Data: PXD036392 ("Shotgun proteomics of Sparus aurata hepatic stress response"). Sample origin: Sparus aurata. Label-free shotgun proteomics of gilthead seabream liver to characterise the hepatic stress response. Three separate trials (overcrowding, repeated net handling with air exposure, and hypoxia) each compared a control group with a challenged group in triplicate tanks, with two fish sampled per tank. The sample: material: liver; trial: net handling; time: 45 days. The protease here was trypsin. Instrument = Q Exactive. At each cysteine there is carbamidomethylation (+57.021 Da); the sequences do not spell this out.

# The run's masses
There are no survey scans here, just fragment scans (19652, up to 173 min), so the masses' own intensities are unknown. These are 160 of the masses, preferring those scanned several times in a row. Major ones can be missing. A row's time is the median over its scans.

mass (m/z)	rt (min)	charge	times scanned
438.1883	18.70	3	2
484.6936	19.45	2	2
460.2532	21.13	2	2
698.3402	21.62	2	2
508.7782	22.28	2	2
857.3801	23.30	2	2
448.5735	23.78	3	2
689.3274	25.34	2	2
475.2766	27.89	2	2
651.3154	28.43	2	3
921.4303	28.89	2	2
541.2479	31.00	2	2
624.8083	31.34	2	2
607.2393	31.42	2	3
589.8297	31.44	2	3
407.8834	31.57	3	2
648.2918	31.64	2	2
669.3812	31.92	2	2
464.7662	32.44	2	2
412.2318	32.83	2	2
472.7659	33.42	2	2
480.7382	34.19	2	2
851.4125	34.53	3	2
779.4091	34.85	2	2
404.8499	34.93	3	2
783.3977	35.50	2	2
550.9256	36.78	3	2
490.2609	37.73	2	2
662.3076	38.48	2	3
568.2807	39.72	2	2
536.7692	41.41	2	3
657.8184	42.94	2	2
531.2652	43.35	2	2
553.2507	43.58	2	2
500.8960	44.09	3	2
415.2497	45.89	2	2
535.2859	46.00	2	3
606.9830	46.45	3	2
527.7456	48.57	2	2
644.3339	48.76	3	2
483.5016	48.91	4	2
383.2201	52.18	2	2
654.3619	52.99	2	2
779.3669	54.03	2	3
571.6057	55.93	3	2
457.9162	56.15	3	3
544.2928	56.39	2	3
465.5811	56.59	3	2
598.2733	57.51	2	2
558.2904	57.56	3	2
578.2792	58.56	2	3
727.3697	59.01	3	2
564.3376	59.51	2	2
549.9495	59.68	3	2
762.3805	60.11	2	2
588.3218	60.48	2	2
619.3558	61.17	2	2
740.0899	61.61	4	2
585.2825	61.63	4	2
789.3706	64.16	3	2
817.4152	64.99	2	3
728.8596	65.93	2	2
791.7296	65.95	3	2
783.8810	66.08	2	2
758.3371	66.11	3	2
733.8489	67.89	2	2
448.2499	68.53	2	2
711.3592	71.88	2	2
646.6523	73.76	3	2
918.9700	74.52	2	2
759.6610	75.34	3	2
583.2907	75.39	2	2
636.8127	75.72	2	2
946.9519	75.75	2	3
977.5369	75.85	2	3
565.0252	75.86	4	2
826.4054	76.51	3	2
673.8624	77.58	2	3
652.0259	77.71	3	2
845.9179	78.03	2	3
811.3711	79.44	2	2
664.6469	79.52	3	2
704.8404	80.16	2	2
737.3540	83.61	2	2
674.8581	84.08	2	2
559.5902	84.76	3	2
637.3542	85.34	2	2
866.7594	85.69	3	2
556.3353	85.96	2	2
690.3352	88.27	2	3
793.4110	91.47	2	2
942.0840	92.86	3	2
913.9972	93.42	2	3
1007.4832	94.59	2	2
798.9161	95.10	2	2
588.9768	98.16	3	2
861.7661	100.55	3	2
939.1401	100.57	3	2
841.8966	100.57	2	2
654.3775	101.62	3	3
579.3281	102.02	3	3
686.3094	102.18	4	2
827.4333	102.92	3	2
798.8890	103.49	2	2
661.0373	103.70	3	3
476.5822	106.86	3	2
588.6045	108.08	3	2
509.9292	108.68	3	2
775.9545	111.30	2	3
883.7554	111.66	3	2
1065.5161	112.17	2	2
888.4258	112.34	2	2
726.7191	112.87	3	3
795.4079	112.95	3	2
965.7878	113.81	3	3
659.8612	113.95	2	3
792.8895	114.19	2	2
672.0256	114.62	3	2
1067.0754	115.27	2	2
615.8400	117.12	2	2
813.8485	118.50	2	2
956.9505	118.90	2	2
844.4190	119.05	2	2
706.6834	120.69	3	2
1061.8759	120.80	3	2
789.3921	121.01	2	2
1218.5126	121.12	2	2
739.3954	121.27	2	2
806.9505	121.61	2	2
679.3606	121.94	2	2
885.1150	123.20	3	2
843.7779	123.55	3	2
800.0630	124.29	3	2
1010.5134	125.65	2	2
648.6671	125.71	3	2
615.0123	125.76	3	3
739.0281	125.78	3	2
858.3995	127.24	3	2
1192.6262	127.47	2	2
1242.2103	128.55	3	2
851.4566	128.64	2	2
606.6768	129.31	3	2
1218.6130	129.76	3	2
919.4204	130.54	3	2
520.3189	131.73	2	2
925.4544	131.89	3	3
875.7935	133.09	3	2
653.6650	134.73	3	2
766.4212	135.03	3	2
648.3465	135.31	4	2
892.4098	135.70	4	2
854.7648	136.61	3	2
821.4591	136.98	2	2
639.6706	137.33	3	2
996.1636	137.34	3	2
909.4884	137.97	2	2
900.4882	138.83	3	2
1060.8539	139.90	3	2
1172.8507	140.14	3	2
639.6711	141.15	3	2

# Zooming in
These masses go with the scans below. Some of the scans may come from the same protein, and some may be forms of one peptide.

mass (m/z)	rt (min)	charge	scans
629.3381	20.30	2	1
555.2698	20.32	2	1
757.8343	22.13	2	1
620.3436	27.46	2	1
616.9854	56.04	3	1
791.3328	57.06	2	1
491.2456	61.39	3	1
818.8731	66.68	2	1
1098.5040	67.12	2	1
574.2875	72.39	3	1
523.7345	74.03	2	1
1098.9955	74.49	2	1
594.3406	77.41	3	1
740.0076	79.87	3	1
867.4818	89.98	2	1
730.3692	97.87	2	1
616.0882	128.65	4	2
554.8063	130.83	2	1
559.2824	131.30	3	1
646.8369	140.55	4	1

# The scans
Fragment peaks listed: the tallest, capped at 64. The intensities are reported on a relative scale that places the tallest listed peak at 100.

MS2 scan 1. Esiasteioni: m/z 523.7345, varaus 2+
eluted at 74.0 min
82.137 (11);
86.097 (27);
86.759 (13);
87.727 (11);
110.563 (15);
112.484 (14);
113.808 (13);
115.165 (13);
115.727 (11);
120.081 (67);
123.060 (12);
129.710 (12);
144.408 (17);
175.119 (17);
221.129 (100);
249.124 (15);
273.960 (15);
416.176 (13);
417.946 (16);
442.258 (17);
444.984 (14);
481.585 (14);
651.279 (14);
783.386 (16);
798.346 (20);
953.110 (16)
Assignment: TFFSEMER, probability 0.90
From: Proliferation-associated 2G4, b (pa2g4b, A0A671VN43)
Marked peaks:
imm. F	120.081
y1	175.119
a2	221.129
b2	249.124
y5	651.279
y6	798.346

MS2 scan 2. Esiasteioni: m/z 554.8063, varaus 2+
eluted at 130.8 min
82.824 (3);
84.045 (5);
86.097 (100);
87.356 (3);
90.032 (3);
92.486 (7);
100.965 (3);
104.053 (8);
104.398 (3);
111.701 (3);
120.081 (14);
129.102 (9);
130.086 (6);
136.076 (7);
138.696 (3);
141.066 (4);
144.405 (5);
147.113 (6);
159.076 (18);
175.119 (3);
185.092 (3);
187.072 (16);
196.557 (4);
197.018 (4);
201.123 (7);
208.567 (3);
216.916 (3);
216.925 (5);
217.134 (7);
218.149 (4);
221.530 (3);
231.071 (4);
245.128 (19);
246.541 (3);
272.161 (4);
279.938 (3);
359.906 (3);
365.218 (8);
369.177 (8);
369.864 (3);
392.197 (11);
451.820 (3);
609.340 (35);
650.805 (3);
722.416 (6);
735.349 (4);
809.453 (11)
Assignment: DAISIPFFAK, probability 0.99
From: Dihydropyrimidine dehydrogenase [NADP(+)] (DPYD, A0A671UTQ1)
Marked peaks:
imm. L/I	86.097
imm. F	120.081
y1-H2O	129.102
y1-NH3	130.086
y1	147.113
a2	159.076
b2	187.072
y2-NH3	201.123
int(PF-CO)	217.134
y2	218.149
int(PF)	245.128
a3	272.161
y3	365.218
b4-H2O	369.177
int(PFF)	392.197
y5	609.340
y6	722.416
y7	809.453

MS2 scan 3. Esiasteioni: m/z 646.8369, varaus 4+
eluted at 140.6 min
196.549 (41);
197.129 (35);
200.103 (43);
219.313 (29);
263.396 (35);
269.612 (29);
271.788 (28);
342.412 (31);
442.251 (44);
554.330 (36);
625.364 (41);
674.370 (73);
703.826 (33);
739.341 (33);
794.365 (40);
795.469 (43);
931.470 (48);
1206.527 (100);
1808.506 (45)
Assignment: IGIAAQALGIAQASLDCAADYAHKR, probability 0.90
From: Short-chain specific acyl-CoA dehydrogenase, mitochondrial (ACADS, A0A671XPE7)
Marked peaks:
int(AQ)	200.103
b6	554.330
b7	625.364
y5	674.370
y12^2	703.826
y13^2	739.341
y14-H2O^2	794.365
b9	795.469
y8	931.470
y10	1206.527

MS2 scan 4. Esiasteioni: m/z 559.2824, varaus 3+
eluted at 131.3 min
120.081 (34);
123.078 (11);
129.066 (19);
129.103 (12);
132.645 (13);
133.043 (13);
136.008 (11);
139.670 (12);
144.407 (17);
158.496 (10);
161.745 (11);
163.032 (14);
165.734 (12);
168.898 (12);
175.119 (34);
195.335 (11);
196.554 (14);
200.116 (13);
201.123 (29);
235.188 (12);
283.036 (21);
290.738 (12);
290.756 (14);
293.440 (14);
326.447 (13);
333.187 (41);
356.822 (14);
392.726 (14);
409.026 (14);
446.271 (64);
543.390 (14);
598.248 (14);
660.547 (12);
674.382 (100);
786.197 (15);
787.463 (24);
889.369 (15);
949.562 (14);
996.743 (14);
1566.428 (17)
Assignment: GAGTEEACLIDILASR, probability 0.90
From: Annexin (ANXA4, A0A671WMU2)
Marked peaks:
b2	129.066
imm. C(cam)	133.043
y1	175.119
y3	333.187
y4	446.271
b7-H2O	598.248
y6	674.382
y7	787.463
b9	889.369

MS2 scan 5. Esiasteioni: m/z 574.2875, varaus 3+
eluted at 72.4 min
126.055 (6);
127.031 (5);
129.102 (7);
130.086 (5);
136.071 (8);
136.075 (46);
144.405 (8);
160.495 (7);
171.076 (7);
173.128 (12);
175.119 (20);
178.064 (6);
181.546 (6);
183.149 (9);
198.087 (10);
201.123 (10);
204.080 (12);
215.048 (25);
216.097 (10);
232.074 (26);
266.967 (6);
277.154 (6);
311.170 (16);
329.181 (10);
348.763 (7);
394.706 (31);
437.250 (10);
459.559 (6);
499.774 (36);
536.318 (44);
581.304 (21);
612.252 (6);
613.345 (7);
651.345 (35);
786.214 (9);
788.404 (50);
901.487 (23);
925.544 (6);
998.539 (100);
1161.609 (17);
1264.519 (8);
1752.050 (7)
Assignment: ACQSIYPLHDVYVR, probability 0.99
From: Small ribosomal subunit protein eS1 (RPS3A, A0A671TUS6)
Marked peaks:
imm. Y	136.075
int(SI-CO)	173.128
y1	175.119
int(QS-H2O)	198.087
int(SI)	201.123
a2	204.080
int(QS)	216.097
b2	232.074
int(IY)	277.154
int(QSI-H2O)	311.170
int(QSI)	329.181
y6^2	394.706
y3	437.250
y8^2	499.774
y4	536.318
y9^2	581.304
y5	651.345
y6	788.404
y7	901.487
y8	998.539
y9	1161.609

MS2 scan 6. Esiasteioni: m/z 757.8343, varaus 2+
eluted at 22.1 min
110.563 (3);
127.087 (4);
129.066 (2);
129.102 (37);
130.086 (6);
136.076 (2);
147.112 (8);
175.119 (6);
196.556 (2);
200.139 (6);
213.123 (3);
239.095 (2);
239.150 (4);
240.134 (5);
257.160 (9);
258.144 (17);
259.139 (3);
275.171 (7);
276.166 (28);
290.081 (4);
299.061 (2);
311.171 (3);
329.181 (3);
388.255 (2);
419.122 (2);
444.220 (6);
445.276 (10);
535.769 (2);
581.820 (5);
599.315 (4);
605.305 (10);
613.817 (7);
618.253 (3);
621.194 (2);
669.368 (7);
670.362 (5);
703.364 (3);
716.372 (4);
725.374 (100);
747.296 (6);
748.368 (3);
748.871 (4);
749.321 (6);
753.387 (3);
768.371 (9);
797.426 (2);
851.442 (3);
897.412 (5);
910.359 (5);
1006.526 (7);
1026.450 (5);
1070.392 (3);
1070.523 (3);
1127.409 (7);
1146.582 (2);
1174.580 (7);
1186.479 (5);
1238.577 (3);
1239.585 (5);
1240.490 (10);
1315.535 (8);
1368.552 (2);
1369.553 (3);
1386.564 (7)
Assignment: KAECEEYCGLQK, probability 0.99
From: Protein AMBP (LOC115593154, A0A671WGZ9)
Marked peaks:
y1-H2O	129.102
y1-NH3	130.086
imm. Y	136.076
y1	147.112
b2	200.139
y2-H2O	257.160
y2-NH3	258.144
y2	275.171
b3-H2O	311.171
b3	329.181
y3	388.255
int(ECE)	419.122
y4	445.276
y5	605.305
b5	618.253
b6	747.296
prec-NH3^2	749.321
y6	768.371
y7	897.412
b7	910.359
y8	1026.450
b8	1070.392
b9	1127.409
y9	1186.479
b10	1240.490
y10	1315.535
b11	1368.552
b11 iso1	1369.553
y11	1386.564

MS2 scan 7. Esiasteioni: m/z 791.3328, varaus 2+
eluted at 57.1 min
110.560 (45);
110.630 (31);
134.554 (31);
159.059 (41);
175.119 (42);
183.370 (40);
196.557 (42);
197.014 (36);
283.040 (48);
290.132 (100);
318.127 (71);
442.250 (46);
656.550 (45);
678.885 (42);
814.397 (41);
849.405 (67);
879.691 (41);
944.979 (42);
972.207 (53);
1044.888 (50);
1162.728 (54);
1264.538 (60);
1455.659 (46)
Assignment: MWNDADCHLTYR, probability 0.90
From: Asialoglycoprotein receptor-like 1 (LOC115581781, A0A671X8R6)
Marked peaks:
y1	175.119
a2	290.132
b2	318.127
y6	849.405
y10	1264.538

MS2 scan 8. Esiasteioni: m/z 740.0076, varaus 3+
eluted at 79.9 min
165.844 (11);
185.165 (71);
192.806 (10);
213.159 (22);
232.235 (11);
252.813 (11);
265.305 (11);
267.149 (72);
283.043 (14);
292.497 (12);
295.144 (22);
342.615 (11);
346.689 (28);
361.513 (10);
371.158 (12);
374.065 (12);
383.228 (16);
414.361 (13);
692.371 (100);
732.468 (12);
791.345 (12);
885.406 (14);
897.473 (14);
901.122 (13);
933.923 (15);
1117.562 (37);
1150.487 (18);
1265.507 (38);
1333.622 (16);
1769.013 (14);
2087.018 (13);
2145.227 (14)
Assignment: FFGPGSEYDTPVNN(+0.98)PYREK, probability 0.70 or FFGPGSEYDTPVN(+0.98)NPYREK, probability 0.15
From: Selenoprotein J (selenoj, A0A671Y2R8)
Marked peaks for the leading candidate:
a2	267.149
b2	295.144
y5^2	346.689
int(PGSE)	371.158
y5	692.371
y15^2	885.406
y16^2	933.923
y9	1117.562

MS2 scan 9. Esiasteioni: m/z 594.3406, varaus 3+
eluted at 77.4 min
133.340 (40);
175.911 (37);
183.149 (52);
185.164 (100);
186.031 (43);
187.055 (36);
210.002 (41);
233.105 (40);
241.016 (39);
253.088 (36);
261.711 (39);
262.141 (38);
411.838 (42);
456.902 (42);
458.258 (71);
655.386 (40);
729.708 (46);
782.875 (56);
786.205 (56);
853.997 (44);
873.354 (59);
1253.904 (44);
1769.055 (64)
Assignment: LVDGSPIEVTLAKPVDK, probability 0.60
From: APOBEC1 complementation factor (A1CF, A0A671WUU6), if the peptide is right
Marked peaks:
a2	185.164
y2	262.141
y4	458.258
y12^2	655.386

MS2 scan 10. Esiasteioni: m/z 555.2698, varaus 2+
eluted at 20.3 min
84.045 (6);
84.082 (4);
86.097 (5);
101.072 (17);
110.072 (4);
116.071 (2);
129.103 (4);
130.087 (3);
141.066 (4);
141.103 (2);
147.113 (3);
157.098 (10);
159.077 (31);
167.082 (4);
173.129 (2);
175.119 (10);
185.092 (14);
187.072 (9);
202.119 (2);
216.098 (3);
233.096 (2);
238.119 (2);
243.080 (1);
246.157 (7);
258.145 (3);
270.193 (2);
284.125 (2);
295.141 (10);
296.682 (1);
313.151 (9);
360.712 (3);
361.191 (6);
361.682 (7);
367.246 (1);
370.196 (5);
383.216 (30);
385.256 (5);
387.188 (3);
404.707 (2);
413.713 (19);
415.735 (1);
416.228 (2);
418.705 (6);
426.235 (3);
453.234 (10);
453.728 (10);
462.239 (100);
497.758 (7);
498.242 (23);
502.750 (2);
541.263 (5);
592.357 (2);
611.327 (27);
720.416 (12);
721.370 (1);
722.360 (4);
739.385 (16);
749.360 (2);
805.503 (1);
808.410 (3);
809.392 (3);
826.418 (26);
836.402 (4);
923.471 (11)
Assignment: DAPSQLDHAR, probability 0.99
From: Apolipoprotein A-I (apoa1, O42175)
Marked peaks:
imm. Q-NH3	84.045
imm. L/I	86.097
imm. Q	101.072
imm. H	110.072
int(PS-CO)	157.098
a2	159.077
int(PS-H2O)	167.082
y1	175.119
int(PS)	185.092
b2	187.072
int(SQ)	216.098
y2	246.157
b3	284.125
int(PSQ-H2O)	295.141
int(PSQ)	313.151
y6-H2O^2	361.191
y6-NH3^2	361.682
y6^2	370.196
y3	383.216
y7-H2O^2	404.707
y7^2	413.713
int(PSQL)	426.235
y8-H2O^2	453.234
y8-NH3^2	453.728
y8^2	462.239
y9^2	497.758
y4	498.242
int(PSQLD)	541.263
y5	611.327
y6-H2O	721.370
y6-NH3	722.360
y6	739.385
y7-H2O	808.410
y7-NH3	809.392
y7	826.418
y8	923.471

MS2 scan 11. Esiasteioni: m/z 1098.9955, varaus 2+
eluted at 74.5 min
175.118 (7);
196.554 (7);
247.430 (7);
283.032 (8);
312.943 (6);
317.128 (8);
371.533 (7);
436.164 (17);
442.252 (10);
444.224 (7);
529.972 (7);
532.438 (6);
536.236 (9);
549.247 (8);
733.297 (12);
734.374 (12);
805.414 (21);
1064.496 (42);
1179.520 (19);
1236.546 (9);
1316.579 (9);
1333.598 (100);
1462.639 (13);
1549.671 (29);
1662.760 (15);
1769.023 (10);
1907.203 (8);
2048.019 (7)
Assignment: VGCFALSEPGN(+0.98)GSDAGAASTTAR, probability 0.99
From: Short-chain specific acyl-CoA dehydrogenase, mitochondrial (ACADS, A0A671XPE7)
Marked peaks:
y1	175.118
b3	317.128
int(GCFA)	436.164
y8	734.374
y9	805.414
y12	1064.496
y13	1179.520
y14	1236.546
y15-NH3	1316.579
y15	1333.598
y16	1462.639
y17	1549.671
y18	1662.760

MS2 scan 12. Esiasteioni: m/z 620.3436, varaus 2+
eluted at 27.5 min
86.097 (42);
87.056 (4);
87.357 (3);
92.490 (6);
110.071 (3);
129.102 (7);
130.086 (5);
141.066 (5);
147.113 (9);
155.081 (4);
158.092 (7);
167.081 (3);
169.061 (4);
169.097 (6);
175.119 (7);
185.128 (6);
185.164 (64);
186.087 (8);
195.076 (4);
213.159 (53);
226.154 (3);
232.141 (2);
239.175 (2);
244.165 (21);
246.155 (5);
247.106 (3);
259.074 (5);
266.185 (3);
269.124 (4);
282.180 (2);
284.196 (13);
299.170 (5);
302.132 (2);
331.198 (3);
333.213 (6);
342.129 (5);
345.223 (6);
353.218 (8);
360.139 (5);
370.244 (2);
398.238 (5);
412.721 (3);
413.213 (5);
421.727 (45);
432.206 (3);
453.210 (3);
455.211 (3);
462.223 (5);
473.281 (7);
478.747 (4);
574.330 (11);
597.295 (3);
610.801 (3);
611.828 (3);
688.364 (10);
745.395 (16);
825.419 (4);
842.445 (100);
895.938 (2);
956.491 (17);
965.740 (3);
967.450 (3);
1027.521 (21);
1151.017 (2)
Assignment: VLANPGNTQVAR, probability 0.99
From: Karyopherin (importin) beta 1 (KPNB1, A0A671W3J0)
Marked peaks:
imm. L/I	86.097
imm. N	87.056
int(PG)	155.081
y1-NH3	158.092
y1	175.119
int(LA)	185.128
a2	185.164
int(AN)	186.087
b2	213.159
y2	246.155
b3-H2O	266.185
int(NPG)	269.124
b3	284.196
int(LAN)	299.170
y3	345.223
a4	370.244
b4	398.238
y8-H2O^2	412.721
y8-NH3^2	413.213
y8^2	421.727
y4	473.281
y9^2	478.747
y5	574.330
int(PGNTQV)	597.295
prec-NH3^2	611.828
y7	745.395
y8-NH3	825.419
y8	842.445
y9	956.491
y10	1027.521

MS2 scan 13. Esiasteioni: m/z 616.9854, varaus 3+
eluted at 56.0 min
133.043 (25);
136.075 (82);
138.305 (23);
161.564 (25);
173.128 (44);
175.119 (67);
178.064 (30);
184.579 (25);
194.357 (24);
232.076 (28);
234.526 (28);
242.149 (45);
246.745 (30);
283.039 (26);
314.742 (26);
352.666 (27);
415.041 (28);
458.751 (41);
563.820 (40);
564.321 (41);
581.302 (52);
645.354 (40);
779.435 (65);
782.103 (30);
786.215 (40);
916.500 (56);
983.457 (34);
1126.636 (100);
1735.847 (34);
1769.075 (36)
Against scan 5, this peptide measures about 128.09 Da heavier. The peaks in common include scan 5's b2. Shifted by that mass, divided by the ion's charge: scan 5's y5 to 779.435 (y6 here), y6 to 916.500 (y7 here), y6^2 to 458.751 (y7^2 here), y8 to 1126.636 (y9 here), y8^2 to 563.820 (y9^2 here).
Assignment: ACQSIYPLHDVYVRK, probability 0.90
From: Small ribosomal subunit protein eS1 (RPS3A, A0A671TUS6)
Marked peaks:
imm. C(cam)	133.043
imm. Y	136.075
b2	232.076
y7^2	458.751
y9^2	563.820
y9^2 iso1	564.321
y10^2	645.354
y6	779.435
y7	916.500
y9	1126.636

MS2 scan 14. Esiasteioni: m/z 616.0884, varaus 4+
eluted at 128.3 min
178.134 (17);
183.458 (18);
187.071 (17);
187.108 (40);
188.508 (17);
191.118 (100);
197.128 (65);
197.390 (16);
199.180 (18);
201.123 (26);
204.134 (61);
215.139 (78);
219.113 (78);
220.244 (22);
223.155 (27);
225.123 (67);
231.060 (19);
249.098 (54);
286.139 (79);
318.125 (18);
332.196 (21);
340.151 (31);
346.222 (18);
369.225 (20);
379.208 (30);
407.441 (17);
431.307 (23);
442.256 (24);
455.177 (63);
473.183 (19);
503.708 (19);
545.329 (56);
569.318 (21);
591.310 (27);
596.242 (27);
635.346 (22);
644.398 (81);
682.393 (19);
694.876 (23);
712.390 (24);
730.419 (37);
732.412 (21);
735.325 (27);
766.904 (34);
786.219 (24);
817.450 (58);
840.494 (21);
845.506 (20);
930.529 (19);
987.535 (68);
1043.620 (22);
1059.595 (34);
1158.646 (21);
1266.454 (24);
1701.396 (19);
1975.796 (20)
Assignment: AFLQHILSQHQDLLSAIRADGK, probability 0.90
From: ATP synthase subunit alpha (ATP5F1A, A0A671TQ15)
Marked peaks:
y2-NH3	187.108
a2	191.118
y2	204.134
b2	219.113
b3	332.196
int(LQH)	379.208
y12-NH3^2	635.346
y13^2	712.390
y7	730.419
y8	817.450
y9	930.529
y10	1043.620
y11	1158.646

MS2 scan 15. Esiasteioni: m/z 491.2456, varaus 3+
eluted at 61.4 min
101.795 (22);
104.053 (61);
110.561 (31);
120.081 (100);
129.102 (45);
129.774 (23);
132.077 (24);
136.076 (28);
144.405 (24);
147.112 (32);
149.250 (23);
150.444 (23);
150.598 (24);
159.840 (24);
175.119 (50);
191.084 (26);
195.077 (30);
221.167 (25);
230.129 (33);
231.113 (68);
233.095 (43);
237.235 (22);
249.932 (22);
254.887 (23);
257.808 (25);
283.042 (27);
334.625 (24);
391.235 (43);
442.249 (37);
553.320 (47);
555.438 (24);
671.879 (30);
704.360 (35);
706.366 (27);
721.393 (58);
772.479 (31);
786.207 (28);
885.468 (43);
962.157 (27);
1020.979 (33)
Assignment: no confident match

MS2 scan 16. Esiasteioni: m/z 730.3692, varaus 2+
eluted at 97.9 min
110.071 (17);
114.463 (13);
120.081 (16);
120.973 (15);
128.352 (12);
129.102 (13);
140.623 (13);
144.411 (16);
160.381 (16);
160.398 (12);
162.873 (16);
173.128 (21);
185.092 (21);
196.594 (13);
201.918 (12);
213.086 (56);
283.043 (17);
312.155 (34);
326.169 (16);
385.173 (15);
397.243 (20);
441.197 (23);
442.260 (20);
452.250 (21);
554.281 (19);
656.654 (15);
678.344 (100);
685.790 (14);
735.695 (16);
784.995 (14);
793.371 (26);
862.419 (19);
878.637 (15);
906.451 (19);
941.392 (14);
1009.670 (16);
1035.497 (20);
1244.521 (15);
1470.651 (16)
Assignment: IPDVEIDPEGTFK, probability 0.99
From: 14 kDa phosphohistidine phosphatase (si:dkey-51e6.1, A0A671VGF9)
Marked peaks:
imm. F	120.081
y1-H2O	129.102
int(PDV)	312.155
b3	326.169
int(PEGT)	385.173
int(PDVE)	441.197
y4	452.250
b5	554.281
y6	678.344
y7	793.371
y8	906.451
y9	1035.497

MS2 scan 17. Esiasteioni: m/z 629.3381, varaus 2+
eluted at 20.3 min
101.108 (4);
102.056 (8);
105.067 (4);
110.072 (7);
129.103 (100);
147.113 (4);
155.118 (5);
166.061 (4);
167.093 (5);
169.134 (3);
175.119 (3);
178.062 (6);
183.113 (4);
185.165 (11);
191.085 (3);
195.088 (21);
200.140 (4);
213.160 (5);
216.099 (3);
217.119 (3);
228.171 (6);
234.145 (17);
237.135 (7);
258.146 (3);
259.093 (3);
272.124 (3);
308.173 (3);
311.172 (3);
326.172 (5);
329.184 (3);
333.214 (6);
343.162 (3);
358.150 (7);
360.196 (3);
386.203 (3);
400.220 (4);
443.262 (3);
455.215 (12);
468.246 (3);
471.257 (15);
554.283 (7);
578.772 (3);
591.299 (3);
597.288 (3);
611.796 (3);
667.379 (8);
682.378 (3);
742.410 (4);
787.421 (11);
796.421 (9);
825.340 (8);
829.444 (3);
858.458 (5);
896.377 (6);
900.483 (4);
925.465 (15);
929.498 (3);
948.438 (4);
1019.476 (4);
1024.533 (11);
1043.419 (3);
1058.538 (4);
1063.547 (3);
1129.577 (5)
Assignment: KAEAAPVEEVKS, probability 0.99
From: OCIA domain containing 2 (OCIAD2, A0A671YB54)
Marked peaks:
a1	101.108
imm. E	102.056
b2-NH3	183.113
b2	200.140
y2-NH3	217.119
y2	234.145
int(AEA)	272.124
b3-H2O	311.172
int(PVE)	326.172
b3	329.184
y3	333.214
int(AEAA)	343.162
b4	400.220
a5	443.262
int(PVEE)	455.215
b5	471.257
int(PVEEV)	554.283
y5	591.299
b7	667.379
int(PVEEVK)	682.378
y7	787.421
b8	796.421
y8	858.458
b9	925.465
y9	929.498
b10	1024.533
y10	1058.538
y11	1129.577
Another precursor seems to contribute: LVM(+15.99)AGSGCESTK, charge 2, m/z 628.29; its peaks: y1 147.113, b2 213.160, b3 360.196, y8 825.340, y9 896.377, y10 1043.419

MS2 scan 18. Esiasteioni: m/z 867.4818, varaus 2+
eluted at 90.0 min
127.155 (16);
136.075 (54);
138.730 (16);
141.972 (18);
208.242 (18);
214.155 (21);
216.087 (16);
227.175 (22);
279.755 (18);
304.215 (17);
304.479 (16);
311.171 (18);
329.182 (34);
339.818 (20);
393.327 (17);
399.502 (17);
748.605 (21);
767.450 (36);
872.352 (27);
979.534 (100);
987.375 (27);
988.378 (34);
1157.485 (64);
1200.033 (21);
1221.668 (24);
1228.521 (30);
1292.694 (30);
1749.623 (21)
Assignment: LSQLAELPDTHQLLR, probability 0.90
From: Short-chain specific acyl-CoA dehydrogenase, mitochondrial (ACADS, A0A671XPE7)
Marked peaks:
b3-H2O	311.171
b3	329.182
y6	767.450
y8	979.534
y10	1221.668
y11	1292.694

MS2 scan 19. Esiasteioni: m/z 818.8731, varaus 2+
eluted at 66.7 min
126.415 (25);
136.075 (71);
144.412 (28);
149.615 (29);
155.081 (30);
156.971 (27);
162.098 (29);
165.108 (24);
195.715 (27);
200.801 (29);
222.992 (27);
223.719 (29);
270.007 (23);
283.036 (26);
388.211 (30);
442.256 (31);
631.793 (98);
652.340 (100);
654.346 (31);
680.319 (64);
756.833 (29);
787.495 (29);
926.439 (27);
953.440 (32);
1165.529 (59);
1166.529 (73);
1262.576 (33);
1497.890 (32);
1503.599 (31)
Assignment: YGGPPPDWDGPPPER, probability 0.90
From: APOBEC1 complementation factor (A1CF, A0A671WUU6)
Marked peaks:
imm. Y	136.075
int(GP)	155.081
y11^2	631.793
y6	652.340
y12^2	680.319
y8	953.440
y10	1165.529
y10 iso1	1166.529
y11	1262.576

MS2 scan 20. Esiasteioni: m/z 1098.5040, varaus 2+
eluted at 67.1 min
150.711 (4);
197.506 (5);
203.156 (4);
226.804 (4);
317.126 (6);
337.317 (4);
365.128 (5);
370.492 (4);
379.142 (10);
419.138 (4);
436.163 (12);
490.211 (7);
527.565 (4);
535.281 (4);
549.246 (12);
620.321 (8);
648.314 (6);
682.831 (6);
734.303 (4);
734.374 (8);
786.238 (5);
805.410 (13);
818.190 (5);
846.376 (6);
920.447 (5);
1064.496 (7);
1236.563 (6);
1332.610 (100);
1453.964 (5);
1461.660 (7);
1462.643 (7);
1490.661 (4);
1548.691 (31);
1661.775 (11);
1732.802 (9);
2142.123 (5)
Against scan 11, the neutral mass is about 0.98 Da lighter. Shared peaks include that scan's b3, y8, y9 and y12. Moved by the same mass: that scan's y15 to 1332.610, y16 to 1461.660, y17 to 1548.691, y18 to 1661.775.
Assignment: VGCFALSEPGNGSDAGAASTTAR, probability 0.99
From: Short-chain specific acyl-CoA dehydrogenase, mitochondrial (ACADS, A0A671XPE7)
Marked peaks:
b3	317.126
int(GCF)	365.128
int(CFA)	379.142
int(GCFA)	436.163
y5	535.281
a6	620.321
b6	648.314
y8	734.374
y9	805.410
b8-H2O	846.376
y10	920.447
y12	1064.496
y15	1332.610
y16	1461.660
b15	1462.643
y17	1548.691
y18	1661.775
y19	1732.802

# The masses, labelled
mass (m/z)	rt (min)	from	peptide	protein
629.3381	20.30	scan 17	KAEAAPVEEVKS	OCIAD2
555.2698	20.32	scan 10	DAPSQLDHAR	apoa1
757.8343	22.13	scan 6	KAECEEYCGLQK	Protein AMBP (A0A671WGZ9)
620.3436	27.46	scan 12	VLANPGNTQVAR	KPNB1
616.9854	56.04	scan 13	ACQSIYPLHDVYVRK	RPS3A
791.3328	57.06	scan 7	MWNDADCHLTYR	Asialoglycoprotein receptor-like 1 (A0A671X8R6)
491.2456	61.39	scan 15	unlabelled	-
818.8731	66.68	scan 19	YGGPPPDWDGPPPER	A1CF
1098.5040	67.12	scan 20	VGCFALSEPGNGSDAGAASTTAR	ACADS
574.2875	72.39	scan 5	ACQSIYPLHDVYVR	RPS3A
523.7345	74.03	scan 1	TFFSEMER	pa2g4b
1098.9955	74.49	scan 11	VGCFALSEPGN(+0.98)GSDAGAASTTAR	ACADS
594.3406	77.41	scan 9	LVDGSPIEVTLAKPVDK (uncertain)	A1CF, if the peptide is right
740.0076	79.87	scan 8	FFGPGSEYDTPVNN(+0.98)PYREK (site uncertain)	selenoj
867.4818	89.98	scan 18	LSQLAELPDTHQLLR	ACADS
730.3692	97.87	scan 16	IPDVEIDPEGTFK	si:dkey-51e6.1
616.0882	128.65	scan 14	AFLQHILSQHQDLLSAIRADGK	ATP5F1A
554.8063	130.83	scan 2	DAISIPFFAK	DPYD
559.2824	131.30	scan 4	GAGTEEACLIDILASR	ANXA4
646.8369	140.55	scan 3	IGIAAQALGIAQASLDCAADYAHKR	ACADS

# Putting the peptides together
- Scans 3, 11, 18 and 20: 3 peptides of Short-chain specific acyl-CoA dehydrogenase, mitochondrial (ACADS, A0A671XPE7). These scans cover residues 23-37, 144-166 and 268-292 of its 407 residues.
- Scans 5 and 13: 2 peptides of Small ribosomal subunit protein eS1 (RPS3A, A0A671TUS6). These scans cover residues 200-214 of its 266 residues.